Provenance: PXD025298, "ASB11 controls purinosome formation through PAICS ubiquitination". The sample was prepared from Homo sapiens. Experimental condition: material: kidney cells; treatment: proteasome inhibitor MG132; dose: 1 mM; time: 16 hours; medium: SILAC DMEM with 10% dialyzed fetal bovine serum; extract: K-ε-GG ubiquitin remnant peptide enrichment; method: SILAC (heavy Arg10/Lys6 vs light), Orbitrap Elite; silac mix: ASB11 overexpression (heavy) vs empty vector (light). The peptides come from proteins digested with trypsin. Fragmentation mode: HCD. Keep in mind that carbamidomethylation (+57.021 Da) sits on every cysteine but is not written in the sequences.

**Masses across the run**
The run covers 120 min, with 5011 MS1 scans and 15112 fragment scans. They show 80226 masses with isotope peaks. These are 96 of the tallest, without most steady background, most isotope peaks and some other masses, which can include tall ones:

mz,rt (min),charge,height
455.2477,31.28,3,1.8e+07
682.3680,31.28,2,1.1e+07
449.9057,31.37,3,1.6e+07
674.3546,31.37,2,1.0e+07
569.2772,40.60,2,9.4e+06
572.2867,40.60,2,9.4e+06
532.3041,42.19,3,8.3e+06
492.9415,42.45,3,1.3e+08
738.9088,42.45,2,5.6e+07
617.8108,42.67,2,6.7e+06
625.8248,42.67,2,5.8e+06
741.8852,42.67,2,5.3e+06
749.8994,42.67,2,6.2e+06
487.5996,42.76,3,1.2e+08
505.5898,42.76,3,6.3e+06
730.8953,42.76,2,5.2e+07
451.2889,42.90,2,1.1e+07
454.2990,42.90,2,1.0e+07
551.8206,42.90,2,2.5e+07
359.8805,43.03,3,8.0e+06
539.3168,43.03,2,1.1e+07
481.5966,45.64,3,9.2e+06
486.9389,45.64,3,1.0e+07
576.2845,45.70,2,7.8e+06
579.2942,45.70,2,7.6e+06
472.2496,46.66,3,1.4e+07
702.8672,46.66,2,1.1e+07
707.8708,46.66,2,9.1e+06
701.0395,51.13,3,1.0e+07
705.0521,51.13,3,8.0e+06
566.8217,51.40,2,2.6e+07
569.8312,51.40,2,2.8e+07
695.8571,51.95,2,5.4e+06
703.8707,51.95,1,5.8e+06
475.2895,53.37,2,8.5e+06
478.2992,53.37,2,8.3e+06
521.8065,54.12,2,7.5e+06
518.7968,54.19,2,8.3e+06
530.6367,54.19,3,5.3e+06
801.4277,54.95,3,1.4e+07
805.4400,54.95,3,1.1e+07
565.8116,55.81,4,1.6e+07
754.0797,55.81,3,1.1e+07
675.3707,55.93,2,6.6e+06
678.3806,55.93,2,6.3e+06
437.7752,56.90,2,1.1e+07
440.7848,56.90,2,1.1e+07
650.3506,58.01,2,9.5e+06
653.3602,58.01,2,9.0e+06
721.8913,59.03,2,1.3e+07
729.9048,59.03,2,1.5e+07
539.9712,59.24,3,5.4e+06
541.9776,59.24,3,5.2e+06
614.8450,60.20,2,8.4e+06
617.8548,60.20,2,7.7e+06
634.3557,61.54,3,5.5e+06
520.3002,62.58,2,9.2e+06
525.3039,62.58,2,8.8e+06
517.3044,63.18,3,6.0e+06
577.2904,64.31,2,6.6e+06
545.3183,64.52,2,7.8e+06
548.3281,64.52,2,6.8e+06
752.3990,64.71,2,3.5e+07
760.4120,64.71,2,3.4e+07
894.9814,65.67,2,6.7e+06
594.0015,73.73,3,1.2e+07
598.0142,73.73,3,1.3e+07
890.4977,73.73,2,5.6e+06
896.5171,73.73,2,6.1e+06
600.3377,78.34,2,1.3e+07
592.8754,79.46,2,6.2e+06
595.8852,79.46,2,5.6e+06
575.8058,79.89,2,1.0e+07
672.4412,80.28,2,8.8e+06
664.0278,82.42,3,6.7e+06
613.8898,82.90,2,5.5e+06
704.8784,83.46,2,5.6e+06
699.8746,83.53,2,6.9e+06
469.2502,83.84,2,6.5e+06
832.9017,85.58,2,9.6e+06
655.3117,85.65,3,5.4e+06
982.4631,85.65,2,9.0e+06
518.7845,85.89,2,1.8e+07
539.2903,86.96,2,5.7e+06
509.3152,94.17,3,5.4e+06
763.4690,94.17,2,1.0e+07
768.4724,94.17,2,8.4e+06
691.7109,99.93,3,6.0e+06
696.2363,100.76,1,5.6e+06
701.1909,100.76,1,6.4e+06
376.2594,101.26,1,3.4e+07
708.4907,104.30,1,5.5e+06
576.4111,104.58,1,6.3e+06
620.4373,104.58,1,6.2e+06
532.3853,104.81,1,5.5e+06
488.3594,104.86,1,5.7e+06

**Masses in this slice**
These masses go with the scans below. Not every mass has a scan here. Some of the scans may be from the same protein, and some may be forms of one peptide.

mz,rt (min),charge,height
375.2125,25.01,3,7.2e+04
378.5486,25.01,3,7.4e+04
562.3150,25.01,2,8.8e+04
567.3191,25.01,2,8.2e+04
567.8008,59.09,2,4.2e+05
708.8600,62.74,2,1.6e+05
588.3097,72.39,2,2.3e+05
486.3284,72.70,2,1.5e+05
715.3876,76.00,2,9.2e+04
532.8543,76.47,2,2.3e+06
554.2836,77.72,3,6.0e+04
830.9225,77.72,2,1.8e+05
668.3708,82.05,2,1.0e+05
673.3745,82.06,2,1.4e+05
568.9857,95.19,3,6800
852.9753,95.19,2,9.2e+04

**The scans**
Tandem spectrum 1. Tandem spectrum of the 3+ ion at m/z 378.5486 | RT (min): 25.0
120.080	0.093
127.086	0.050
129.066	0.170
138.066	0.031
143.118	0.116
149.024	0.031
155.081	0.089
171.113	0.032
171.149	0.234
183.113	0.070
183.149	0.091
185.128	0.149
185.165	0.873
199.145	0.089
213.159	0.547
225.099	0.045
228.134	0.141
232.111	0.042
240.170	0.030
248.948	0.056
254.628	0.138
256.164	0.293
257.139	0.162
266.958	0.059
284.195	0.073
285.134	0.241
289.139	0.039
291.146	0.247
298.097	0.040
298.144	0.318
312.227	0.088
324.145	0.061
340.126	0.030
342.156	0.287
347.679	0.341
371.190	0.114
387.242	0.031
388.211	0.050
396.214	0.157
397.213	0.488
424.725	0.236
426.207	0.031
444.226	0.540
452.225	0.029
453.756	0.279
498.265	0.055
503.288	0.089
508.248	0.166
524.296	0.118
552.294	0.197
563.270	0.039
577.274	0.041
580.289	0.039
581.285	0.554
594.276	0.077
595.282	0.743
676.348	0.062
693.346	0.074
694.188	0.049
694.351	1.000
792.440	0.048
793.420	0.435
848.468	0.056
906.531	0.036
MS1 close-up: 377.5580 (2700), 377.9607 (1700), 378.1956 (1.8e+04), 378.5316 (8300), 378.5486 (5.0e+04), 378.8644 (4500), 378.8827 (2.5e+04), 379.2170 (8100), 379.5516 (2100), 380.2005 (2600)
Putative IDs:
* GAVIVVSHDAR[Label:13C(6)15N(4)], probability 0.99
Protein: ATP-binding cassette sub-family F member 1 (ABCF1, Q8NE71)
Matched peaks:
m/z 185.128: y1
m/z 256.164: y2
m/z 371.190: y3
m/z 508.248: y4
m/z 254.628: y4++
m/z 595.282: y5
m/z 298.144: y5++
m/z 694.351: y6
m/z 347.679: y6++
m/z 793.420: y7
m/z 397.213: y7++
m/z 453.756: y8++
m/z 503.288: y9++
m/z 129.066: b2
m/z 228.134: b3
m/z 577.274: y5-H2O
m/z 289.139: y5-H2O++
m/z 388.211: y7-H2O++
m/z 143.118: int AV-CO
m/z 171.113: int AV
m/z 171.149: int VV-CO
m/z 185.165: int VI-CO
m/z 199.145: int VV
m/z 213.159: int VI
m/z 225.099: int SH
m/z 284.195: int AVI
m/z 312.227: int VIV
m/z 340.126: int SHD

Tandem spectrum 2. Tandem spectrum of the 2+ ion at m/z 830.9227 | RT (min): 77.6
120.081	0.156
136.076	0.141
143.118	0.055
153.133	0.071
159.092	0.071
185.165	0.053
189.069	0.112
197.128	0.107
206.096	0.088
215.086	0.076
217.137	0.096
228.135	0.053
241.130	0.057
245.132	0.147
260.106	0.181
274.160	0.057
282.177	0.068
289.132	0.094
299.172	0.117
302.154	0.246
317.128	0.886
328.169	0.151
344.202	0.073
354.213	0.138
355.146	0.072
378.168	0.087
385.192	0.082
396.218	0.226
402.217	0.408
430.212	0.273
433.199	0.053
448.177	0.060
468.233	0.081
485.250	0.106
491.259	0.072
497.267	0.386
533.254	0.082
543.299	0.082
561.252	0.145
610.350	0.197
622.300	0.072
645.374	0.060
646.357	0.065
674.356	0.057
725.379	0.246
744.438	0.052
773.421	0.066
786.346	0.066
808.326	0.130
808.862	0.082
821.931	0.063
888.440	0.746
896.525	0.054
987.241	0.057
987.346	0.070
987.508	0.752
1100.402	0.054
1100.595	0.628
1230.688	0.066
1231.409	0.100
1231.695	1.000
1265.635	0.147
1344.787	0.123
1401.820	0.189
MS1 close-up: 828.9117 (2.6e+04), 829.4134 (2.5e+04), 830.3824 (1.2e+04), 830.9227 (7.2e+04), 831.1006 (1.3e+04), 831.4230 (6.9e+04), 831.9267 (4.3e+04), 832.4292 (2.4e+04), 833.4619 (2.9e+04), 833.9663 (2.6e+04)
Putative IDs:
* GAMGIMLVYDITNEK[Label:13C(6)], probability 0.99
Protein: Ras-related protein Rab-8A (RAB8A, P61006) (or a close relative)
Matched peaks:
m/z 153.133: y1
m/z 282.177: y2
m/z 396.218: y3
m/z 497.267: y4
m/z 610.350: y5
m/z 725.379: y6
m/z 888.440: y7
m/z 987.508: y8
m/z 1100.595: y9
m/z 260.106: b3
m/z 317.128: b4
m/z 430.212: b5
m/z 561.252: b6
m/z 1265.635: b12
m/z 485.250: y8-H2O++
m/z 289.132: a4
m/z 402.217: a5
m/z 533.254: a6
m/z 189.069: int MG
m/z 217.137: int IM-CO
m/z 245.132: int IM
m/z 302.154: int MGI
m/z 344.202: int MLV
m/z 378.168: int VYD
m/z 433.199: int MGIM
m/z 136.076: Y immonium

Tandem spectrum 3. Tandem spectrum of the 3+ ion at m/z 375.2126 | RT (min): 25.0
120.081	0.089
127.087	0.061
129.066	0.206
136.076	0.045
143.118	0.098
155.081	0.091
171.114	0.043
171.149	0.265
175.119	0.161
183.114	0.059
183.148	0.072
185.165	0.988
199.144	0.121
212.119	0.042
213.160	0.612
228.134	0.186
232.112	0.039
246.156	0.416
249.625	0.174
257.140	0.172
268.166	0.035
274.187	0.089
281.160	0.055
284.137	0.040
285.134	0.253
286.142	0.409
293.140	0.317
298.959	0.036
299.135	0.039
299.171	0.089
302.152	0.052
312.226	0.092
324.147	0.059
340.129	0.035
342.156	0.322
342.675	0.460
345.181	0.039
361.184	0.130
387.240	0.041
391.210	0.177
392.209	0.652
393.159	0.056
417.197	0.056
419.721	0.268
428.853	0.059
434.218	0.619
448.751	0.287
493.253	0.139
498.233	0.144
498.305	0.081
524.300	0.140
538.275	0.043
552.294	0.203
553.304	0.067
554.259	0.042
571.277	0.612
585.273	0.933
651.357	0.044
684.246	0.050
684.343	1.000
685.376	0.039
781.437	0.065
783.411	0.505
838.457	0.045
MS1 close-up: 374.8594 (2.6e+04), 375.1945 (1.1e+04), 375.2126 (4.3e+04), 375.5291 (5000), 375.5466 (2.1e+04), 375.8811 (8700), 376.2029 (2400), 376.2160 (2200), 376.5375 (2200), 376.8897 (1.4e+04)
Compared with scan 1, the neutral mass is about 10.01 Da lighter. The peaks in common include that scan's b2 and b3. Shifted by that mass, divided by the ion's charge: scan 1's y1 to 175.119, y2 to 246.156, y3 to 361.184, y4++ to 249.625, y5 to 585.273.
Putative IDs:
* GAVIVVSHDAR, probability 0.99
Protein: ATP-binding cassette sub-family F member 1 (ABCF1, Q8NE71)
Matched peaks:
m/z 175.119: y1
m/z 246.156: y2
m/z 361.184: y3
m/z 249.625: y4++
m/z 585.273: y5
m/z 293.140: y5++
m/z 684.343: y6
m/z 342.675: y6++
m/z 783.411: y7
m/z 392.209: y7++
m/z 448.751: y8++
m/z 129.066: b2
m/z 228.134: b3
m/z 284.137: y5-H2O++
m/z 143.118: int AV-CO
m/z 171.114: int AV
m/z 171.149: int VV-CO
m/z 185.165: int VI-CO
m/z 199.144: int VV
m/z 213.160: int VI
m/z 312.226: int VIV
m/z 340.129: int SHD

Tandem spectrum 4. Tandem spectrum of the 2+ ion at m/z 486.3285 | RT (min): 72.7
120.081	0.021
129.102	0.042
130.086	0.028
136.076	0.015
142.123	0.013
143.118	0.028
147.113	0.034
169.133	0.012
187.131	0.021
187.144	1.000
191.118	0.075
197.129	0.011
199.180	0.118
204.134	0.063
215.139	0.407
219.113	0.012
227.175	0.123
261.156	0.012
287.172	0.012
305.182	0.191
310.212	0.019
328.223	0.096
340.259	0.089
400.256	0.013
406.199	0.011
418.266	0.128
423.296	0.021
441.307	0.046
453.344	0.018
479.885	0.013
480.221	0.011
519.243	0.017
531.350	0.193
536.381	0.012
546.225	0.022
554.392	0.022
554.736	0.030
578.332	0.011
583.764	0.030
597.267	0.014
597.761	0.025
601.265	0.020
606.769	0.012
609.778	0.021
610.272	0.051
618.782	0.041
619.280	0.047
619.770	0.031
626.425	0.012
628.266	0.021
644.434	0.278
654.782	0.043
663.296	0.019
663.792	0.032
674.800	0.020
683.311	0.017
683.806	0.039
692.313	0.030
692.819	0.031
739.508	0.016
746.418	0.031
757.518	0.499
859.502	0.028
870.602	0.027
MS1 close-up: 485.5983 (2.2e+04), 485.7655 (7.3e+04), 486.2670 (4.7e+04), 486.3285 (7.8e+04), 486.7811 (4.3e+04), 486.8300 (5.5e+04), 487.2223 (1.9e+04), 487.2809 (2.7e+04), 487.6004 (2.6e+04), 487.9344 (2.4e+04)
Putative IDs:
* TLLLLLTGK, probability 0.99
Protein: ATP-binding cassette sub-family F member 1 (ABCF1, Q8NE71)
Matched peaks:
m/z 147.113: y1
m/z 204.134: y2
m/z 305.182: y3
m/z 418.266: y4
m/z 531.350: y5
m/z 644.434: y6
m/z 757.518: y7
m/z 870.602: y8
m/z 215.139: b2
m/z 328.223: b3
m/z 441.307: b4
m/z 554.392: b5
m/z 129.102: y1-H2O
m/z 130.086: y1-NH3
m/z 287.172: y3-H2O
m/z 400.256: y4-H2O
m/z 626.425: y6-H2O
m/z 739.508: y7-H2O
m/z 197.129: b2-H2O
m/z 310.212: b3-H2O
m/z 423.296: b4-H2O
m/z 536.381: b5-H2O
m/z 187.144: a2
m/z 199.180: int LL-CO
m/z 227.175: int LL
m/z 340.259: int LLL
m/z 453.344: int LLLL

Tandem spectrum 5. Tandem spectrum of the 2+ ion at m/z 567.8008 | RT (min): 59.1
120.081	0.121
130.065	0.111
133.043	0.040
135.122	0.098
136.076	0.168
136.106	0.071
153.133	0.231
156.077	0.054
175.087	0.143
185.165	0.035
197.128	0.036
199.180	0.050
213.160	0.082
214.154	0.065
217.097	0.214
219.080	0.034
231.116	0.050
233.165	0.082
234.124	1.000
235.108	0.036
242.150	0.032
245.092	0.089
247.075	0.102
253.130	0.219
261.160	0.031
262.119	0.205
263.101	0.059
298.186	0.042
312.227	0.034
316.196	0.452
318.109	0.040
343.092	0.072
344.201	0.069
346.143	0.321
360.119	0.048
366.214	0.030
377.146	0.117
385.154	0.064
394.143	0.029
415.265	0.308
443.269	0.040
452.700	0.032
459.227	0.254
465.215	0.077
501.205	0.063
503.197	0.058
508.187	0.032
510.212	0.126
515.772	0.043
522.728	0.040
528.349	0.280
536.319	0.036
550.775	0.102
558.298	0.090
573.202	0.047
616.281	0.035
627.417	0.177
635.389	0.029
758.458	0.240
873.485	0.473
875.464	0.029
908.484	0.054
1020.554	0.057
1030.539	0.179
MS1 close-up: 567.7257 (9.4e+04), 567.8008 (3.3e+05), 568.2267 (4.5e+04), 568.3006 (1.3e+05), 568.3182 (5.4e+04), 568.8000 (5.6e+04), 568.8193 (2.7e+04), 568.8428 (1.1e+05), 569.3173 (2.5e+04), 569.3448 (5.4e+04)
Putative IDs:
* NFDMVIVYK[Label:13C(6)], probability 0.99
Protein: FACT complex subunit SPT16 (SUPT16H, Q9Y5B9)
Matched peaks:
m/z 153.133: y1
m/z 316.196: y2
m/z 415.265: y3
m/z 528.349: y4
m/z 627.417: y5
m/z 758.458: y6
m/z 873.485: y7
m/z 1020.554: y8
m/z 262.119: b2
m/z 377.146: b3
m/z 508.187: b4
m/z 135.122: y1-H2O
m/z 136.106: y1-NH3
m/z 298.186: y2-H2O
m/z 245.092: b2-NH3
m/z 360.119: b3-NH3
m/z 234.124: a2
m/z 185.165: int VI-CO
m/z 213.160: int VI
m/z 219.080: int DM-CO
m/z 231.116: int MV
m/z 235.108: int FD-CO
m/z 247.075: int DM
m/z 263.101: int FD
m/z 312.227: int VIV
m/z 344.201: int MVI
m/z 346.143: int DMV
m/z 394.143: int FDM
m/z 443.269: int MVIV
m/z 459.227: int DMVI
m/z 120.081: F immonium
m/z 136.076: Y immonium

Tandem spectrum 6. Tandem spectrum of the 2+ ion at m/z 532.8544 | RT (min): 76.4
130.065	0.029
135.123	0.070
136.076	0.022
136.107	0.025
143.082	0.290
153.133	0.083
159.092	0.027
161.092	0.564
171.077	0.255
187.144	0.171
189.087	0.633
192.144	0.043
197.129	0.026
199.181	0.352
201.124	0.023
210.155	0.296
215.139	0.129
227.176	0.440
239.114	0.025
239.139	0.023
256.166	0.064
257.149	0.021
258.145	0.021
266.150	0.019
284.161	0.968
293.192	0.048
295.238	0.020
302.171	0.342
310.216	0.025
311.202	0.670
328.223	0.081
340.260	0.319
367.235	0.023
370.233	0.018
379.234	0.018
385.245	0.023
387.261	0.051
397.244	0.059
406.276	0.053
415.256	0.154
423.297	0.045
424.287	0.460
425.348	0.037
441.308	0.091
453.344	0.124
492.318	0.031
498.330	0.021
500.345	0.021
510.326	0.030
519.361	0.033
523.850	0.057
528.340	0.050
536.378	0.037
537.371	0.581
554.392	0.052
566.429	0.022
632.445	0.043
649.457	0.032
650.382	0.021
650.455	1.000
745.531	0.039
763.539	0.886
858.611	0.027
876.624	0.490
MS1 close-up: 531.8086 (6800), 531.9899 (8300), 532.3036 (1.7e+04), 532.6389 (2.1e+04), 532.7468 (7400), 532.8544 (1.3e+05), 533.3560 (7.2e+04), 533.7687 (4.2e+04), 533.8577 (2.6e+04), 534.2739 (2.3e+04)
Putative IDs:
* STLLLLLTGK[Label:13C(6)], probability 0.99
Protein: ATP-binding cassette sub-family F member 1 (ABCF1, Q8NE71)
Matched peaks:
m/z 153.133: y1
m/z 210.155: y2
m/z 311.202: y3
m/z 424.287: y4
m/z 537.371: y5
m/z 650.455: y6
m/z 763.539: y7
m/z 876.624: y8
m/z 189.087: b2
m/z 302.171: b3
m/z 415.256: b4
m/z 528.340: b5
m/z 135.123: y1-H2O
m/z 136.107: y1-NH3
m/z 192.144: y2-H2O
m/z 293.192: y3-H2O
m/z 406.276: y4-H2O
m/z 519.361: y5-H2O
m/z 632.445: y6-H2O
m/z 745.531: y7-H2O
m/z 858.611: y8-H2O
m/z 171.077: b2-H2O
m/z 284.161: b3-H2O
m/z 397.244: b4-H2O
m/z 510.326: b5-H2O
m/z 161.092: a2
m/z 387.261: a4
m/z 500.345: a5
m/z 523.850: precursor-H2O++
m/z 187.144: int TL-CO
m/z 197.129: int TL-H2O
m/z 199.181: int LL-CO
m/z 215.139: int TL
m/z 227.176: int LL
m/z 310.216: int TLL-H2O
m/z 328.223: int TLL
m/z 340.260: int LLL
m/z 385.245: int LLTG
m/z 441.308: int TLLL
m/z 453.344: int LLLL

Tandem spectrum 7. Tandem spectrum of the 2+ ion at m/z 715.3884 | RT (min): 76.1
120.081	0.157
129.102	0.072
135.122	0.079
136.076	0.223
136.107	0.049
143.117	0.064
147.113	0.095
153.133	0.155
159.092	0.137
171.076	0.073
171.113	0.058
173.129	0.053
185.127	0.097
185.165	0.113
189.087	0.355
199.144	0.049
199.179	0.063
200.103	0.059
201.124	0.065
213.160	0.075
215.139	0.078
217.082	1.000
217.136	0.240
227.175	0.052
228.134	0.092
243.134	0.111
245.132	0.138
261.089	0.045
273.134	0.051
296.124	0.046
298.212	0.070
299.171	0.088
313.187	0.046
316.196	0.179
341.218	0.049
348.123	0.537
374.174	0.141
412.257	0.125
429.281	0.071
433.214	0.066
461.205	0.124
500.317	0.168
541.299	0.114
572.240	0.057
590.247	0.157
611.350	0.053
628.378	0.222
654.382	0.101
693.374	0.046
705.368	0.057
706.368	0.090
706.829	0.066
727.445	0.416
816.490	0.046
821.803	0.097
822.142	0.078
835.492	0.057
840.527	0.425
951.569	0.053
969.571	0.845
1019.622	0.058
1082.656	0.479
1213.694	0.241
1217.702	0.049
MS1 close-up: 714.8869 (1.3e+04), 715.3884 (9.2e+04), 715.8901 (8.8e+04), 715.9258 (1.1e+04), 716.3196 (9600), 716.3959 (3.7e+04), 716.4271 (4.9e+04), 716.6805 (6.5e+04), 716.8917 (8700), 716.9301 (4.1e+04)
Putative IDs:
* SEMLEIVQAIYK[Label:13C(6)], probability 0.99
Protein: Hippocalcin-like protein 1 (HPCAL1, P37235)
Matched peaks:
m/z 153.133: y1
m/z 316.196: y2
m/z 429.281: y3
m/z 500.317: y4
m/z 628.378: y5
m/z 727.445: y6
m/z 840.527: y7
m/z 969.571: y8
m/z 1082.656: y9
m/z 1213.694: y10
m/z 217.082: b2
m/z 348.123: b3
m/z 461.205: b4
m/z 590.247: b5
m/z 135.122: y1-H2O
m/z 136.107: y1-NH3
m/z 299.171: y2-NH3
m/z 412.257: y3-NH3
m/z 611.350: y5-NH3
m/z 951.569: y8-H2O
m/z 572.240: b5-H2O
m/z 189.087: a2
m/z 433.214: a4
m/z 185.127: int AI
m/z 185.165: int IV-CO
m/z 200.103: int QA
m/z 213.160: int IV
m/z 215.139: int LE-CO
m/z 217.136: int ML-CO
m/z 228.134: int VQ
m/z 243.134: int LE
m/z 245.132: int ML
m/z 261.089: int EM
m/z 313.187: int QAI
m/z 341.218: int IVQ
m/z 374.174: int EML
m/z 136.076: Y immonium

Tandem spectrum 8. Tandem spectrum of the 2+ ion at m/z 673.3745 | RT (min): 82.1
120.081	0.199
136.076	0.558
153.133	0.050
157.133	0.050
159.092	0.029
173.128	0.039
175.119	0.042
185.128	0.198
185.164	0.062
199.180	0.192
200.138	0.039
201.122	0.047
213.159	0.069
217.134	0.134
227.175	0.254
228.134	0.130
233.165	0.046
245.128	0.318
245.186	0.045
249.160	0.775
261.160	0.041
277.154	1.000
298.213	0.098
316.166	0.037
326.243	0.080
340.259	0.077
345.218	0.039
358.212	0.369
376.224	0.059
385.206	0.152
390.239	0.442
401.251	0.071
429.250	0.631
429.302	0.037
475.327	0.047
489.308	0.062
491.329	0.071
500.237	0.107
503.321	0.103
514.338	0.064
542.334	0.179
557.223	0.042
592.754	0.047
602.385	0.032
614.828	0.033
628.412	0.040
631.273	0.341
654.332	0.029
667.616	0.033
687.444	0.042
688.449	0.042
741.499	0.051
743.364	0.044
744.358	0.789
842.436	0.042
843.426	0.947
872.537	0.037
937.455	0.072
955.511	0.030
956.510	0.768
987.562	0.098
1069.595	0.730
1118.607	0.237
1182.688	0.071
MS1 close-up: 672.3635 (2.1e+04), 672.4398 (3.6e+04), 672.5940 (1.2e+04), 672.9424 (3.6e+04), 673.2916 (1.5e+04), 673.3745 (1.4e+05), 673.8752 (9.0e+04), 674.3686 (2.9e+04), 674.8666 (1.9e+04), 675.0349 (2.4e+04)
Putative IDs:
* YLLLVLMDAER[Label:13C(6)15N(4)], probability 0.99
Protein: Signal recognition particle subunit SRP68 (SRP68, Q9UHB9)
Matched peaks:
m/z 185.128: y1
m/z 385.206: y3
m/z 500.237: y4
m/z 631.273: y5
m/z 744.358: y6
m/z 843.426: y7
m/z 956.510: y8
m/z 1069.595: y9
m/z 1182.688: y10
m/z 277.154: b2
m/z 390.239: b3
m/z 503.321: b4
m/z 602.385: b5
m/z 249.160: a2
m/z 475.327: a4
m/z 185.164: int LV-CO
m/z 199.180: int LL-CO
m/z 213.159: int LV
m/z 217.134: int LM-CO
m/z 227.175: int LL
m/z 245.128: int LM
m/z 326.243: int LLV
m/z 340.259: int LLL
m/z 136.076: Y immonium

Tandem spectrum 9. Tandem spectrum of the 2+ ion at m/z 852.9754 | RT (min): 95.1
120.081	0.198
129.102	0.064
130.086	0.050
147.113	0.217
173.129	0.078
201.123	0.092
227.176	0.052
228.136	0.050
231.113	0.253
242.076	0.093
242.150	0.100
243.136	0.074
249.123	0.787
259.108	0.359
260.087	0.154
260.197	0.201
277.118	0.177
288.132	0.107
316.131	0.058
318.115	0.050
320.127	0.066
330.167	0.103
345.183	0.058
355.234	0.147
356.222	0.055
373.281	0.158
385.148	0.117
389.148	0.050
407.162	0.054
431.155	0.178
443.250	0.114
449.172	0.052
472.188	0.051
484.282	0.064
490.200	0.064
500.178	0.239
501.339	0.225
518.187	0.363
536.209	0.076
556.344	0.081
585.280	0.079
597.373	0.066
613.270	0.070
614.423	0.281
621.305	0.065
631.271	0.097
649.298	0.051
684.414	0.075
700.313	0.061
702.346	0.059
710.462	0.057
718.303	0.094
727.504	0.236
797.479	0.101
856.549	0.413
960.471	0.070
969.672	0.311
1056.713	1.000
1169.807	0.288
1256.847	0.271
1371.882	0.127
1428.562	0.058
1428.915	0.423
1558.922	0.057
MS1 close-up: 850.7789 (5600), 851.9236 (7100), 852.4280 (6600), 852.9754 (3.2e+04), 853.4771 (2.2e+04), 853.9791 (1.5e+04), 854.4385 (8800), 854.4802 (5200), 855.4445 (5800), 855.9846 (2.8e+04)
Putative IDs:
* EFGDSLSLEILQIIK, probability 0.99
Protein: Signal recognition particle subunit SRP68 (SRP68, Q9UHB9)
Matched peaks:
m/z 147.113: y1
m/z 260.197: y2
m/z 373.281: y3
m/z 501.339: y4
m/z 614.423: y5
m/z 727.504: y6
m/z 856.549: y7
m/z 277.118: b2
m/z 449.172: b4
m/z 129.102: y1-H2O
m/z 130.086: y1-NH3
m/z 259.108: b2-H2O
m/z 316.131: b3-H2O
m/z 431.155: b4-H2O
m/z 518.187: b5-H2O
m/z 631.271: b6-H2O
m/z 718.303: b7-H2O
m/z 249.123: a2
m/z 173.129: int SL-CO
m/z 201.123: int SL
m/z 227.176: int IL
m/z 242.076: int GDS-H2O
m/z 242.150: int LQ
m/z 243.136: int LE
m/z 260.087: int GDS
m/z 320.127: int FGD
m/z 330.167: int SLE
m/z 355.234: int ILQ
m/z 356.222: int LEI
m/z 407.162: int FGDS
m/z 443.250: int LSLE
m/z 484.282: int EILQ
m/z 120.081: F immonium

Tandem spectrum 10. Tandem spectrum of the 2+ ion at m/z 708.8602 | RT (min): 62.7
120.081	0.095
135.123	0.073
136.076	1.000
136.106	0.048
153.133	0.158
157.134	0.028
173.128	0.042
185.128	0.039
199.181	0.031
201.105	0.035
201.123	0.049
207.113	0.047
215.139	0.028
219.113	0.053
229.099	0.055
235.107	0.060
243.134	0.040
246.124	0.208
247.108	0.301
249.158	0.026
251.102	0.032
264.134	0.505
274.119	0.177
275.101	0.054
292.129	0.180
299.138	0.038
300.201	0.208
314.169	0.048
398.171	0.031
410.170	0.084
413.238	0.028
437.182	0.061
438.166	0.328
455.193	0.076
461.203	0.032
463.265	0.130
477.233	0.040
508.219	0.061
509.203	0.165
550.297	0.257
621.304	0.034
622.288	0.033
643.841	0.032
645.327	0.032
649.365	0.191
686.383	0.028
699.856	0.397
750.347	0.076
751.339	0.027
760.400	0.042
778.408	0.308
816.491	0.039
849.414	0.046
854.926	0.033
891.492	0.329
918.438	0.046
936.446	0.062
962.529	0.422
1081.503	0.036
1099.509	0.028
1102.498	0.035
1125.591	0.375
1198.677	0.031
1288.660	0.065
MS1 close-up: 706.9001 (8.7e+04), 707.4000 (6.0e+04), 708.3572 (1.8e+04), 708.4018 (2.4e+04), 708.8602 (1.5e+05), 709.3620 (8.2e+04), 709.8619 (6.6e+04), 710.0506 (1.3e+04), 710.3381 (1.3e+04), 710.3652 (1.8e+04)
Putative IDs:
* QYYALEVSYFK[Label:13C(6)], probability 0.99
Protein: COP9 signalosome complex subunit 5 (COPS5, Q92905)
Matched peaks:
m/z 153.133: y1
m/z 300.201: y2
m/z 463.265: y3
m/z 550.297: y4
m/z 649.365: y5
m/z 778.408: y6
m/z 891.492: y7
m/z 962.529: y8
m/z 1125.591: y9
m/z 1288.660: y10
m/z 292.129: b2
m/z 455.193: b3
m/z 135.123: y1-H2O
m/z 136.106: y1-NH3
m/z 760.400: y6-H2O
m/z 274.119: b2-H2O
m/z 275.101: b2-NH3
m/z 437.182: b3-H2O
m/z 438.166: b3-NH3
m/z 508.219: b4-H2O
m/z 509.203: b4-NH3
m/z 621.304: b5-H2O
m/z 622.288: b5-NH3
m/z 750.347: b6-H2O
m/z 849.414: b7-H2O
m/z 936.446: b8-H2O
m/z 1099.509: b9-H2O
m/z 264.134: a2
m/z 699.856: precursor-H2O++
m/z 157.134: int AL-CO
m/z 185.128: int AL
m/z 207.113: int YA-CO
m/z 215.139: int LE-CO
m/z 235.107: int YA
m/z 243.134: int LE
m/z 251.102: int SY
m/z 314.169: int ALE
m/z 398.171: int YYA
m/z 413.238: int ALEV
m/z 477.233: int YALE
m/z 120.081: F immonium
m/z 136.076: Y immonium
m/z 751.339: b6-H2O isotope

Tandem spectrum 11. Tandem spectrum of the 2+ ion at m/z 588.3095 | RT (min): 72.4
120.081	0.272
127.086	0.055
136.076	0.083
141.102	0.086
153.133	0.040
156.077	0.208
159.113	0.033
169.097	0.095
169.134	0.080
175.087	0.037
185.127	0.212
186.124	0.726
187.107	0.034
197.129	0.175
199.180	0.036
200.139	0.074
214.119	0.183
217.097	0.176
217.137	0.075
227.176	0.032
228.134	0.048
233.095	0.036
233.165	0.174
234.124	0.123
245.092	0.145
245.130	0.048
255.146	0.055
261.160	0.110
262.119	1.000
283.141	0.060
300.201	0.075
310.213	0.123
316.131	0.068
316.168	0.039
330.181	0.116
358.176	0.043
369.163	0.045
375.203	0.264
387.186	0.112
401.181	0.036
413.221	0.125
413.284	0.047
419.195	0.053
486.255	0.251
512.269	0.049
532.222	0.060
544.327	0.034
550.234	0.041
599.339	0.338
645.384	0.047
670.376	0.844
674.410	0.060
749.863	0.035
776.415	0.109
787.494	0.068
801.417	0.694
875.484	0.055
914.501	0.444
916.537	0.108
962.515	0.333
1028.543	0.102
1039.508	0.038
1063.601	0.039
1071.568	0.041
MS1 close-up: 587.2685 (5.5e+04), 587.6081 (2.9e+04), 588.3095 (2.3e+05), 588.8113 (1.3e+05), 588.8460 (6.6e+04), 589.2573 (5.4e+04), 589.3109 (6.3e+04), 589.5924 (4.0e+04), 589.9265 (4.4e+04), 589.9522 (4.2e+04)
Putative IDs:
* FNLMAIVSDR[Label:13C(6)15N(4)], probability 0.99
Protein: Ubiquitin carboxyl-terminal hydrolase isozyme L5 (UCHL5, Q9Y5K5)
Matched peaks:
m/z 185.127: y1
m/z 387.186: y3
m/z 486.255: y4
m/z 599.339: y5
m/z 670.376: y6
m/z 801.417: y7
m/z 914.501: y8
m/z 1028.543: y9
m/z 262.119: b2
m/z 375.203: b3
m/z 245.092: b2-NH3
m/z 358.176: b3-NH3
m/z 234.124: a2
m/z 159.113: int VS-CO
m/z 169.097: int VS-H2O
m/z 187.107: int VS
m/z 200.139: int NL-CO
m/z 217.137: int LM-CO
m/z 228.134: int NL
m/z 245.130: int LM
m/z 316.168: int LMA
m/z 120.081: F immonium

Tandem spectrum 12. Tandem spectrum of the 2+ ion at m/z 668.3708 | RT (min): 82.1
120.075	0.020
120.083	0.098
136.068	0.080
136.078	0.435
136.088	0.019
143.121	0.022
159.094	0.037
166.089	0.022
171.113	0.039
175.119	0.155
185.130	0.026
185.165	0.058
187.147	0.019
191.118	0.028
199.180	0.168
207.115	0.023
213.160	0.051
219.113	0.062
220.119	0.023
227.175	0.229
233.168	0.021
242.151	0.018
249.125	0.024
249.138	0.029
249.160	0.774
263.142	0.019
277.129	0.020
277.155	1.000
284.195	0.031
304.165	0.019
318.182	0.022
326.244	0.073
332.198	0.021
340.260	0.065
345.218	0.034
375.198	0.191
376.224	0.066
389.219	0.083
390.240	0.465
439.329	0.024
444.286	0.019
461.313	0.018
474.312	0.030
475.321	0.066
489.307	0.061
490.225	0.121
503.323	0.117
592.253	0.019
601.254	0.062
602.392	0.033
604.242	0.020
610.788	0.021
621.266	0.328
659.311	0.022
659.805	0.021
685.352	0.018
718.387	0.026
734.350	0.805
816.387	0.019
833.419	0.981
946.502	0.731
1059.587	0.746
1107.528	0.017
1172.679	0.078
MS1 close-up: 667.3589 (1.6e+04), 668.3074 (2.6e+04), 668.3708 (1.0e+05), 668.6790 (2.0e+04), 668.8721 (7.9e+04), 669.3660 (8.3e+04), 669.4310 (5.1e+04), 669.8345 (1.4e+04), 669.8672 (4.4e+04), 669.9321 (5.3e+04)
Relative to scan 8, the neutral mass is about 10.01 Da lighter. The peaks in common include scan 8's b2, b3, b4 and b5. Moved by the same mass: scan 8's y1 to 175.119, y3 to 375.198, y4 to 490.225, y5 to 621.266, y6 to 734.350.
Putative IDs:
* YLLLVLMDAER, probability 0.99
Protein: Signal recognition particle subunit SRP68 (SRP68, Q9UHB9)
Matched peaks:
m/z 175.119: y1
m/z 304.165: y2
m/z 375.198: y3
m/z 490.225: y4
m/z 621.266: y5
m/z 734.350: y6
m/z 833.419: y7
m/z 946.502: y8
m/z 1059.587: y9
m/z 1172.679: y10
m/z 277.155: b2
m/z 390.240: b3
m/z 503.323: b4
m/z 602.392: b5
m/z 604.242: y5-NH3
m/z 816.387: y7-NH3
m/z 249.160: a2
m/z 475.321: a4
m/z 185.165: int LV-CO
m/z 199.180: int LL-CO
m/z 213.160: int LV
m/z 227.175: int LL
m/z 326.244: int LLV
m/z 340.260: int LLL
m/z 439.329: int LLLV

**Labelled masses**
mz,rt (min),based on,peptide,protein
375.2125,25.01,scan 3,GAVIVVSHDAR,ABCF1
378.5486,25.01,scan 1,GAVIVVSHDAR[Label:13C(6)15N(4)],ABCF1
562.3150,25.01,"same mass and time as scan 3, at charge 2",GAVIVVSHDAR,ABCF1
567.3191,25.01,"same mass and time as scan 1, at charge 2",GAVIVVSHDAR[Label:13C(6)15N(4)],ABCF1
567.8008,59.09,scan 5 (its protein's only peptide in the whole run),NFDMVIVYK[Label:13C(6)],SUPT16H (rests on one peptide)
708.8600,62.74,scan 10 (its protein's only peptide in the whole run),QYYALEVSYFK[Label:13C(6)],COPS5 (rests on one peptide)
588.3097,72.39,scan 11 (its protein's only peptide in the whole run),FNLMAIVSDR[Label:13C(6)15N(4)],UCHL5 (rests on one peptide)
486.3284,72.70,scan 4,TLLLLLTGK,ABCF1
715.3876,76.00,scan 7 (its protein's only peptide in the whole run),SEMLEIVQAIYK[Label:13C(6)],HPCAL1 (rests on one peptide)
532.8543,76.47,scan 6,STLLLLLTGK[Label:13C(6)],ABCF1
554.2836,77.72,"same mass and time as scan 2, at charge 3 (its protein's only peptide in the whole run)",GAMGIMLVYDITNEK[Label:13C(6)],RAB8A (or a close relative) (rests on one peptide)
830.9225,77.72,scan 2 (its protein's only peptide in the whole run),GAMGIMLVYDITNEK[Label:13C(6)],RAB8A (or a close relative) (rests on one peptide)
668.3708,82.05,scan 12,YLLLVLMDAER,SRP68
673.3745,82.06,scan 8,YLLLVLMDAER[Label:13C(6)15N(4)],SRP68
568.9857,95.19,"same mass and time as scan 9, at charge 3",EFGDSLSLEILQIIK,SRP68
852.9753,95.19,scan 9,EFGDSLSLEILQIIK,SRP68

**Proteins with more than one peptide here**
- Scans 1, 3, 4 and 6: 3 peptides of ATP-binding cassette sub-family F member 1 (ABCF1, Q8NE71). These scans cover residues 665-674 and 790-800 of its 845 residues.
- Scans 8, 9 and 12: 2 peptides of Signal recognition particle subunit SRP68 (SRP68, Q9UHB9). These scans cover residues 53-67 and 123-133 of its 627 residues.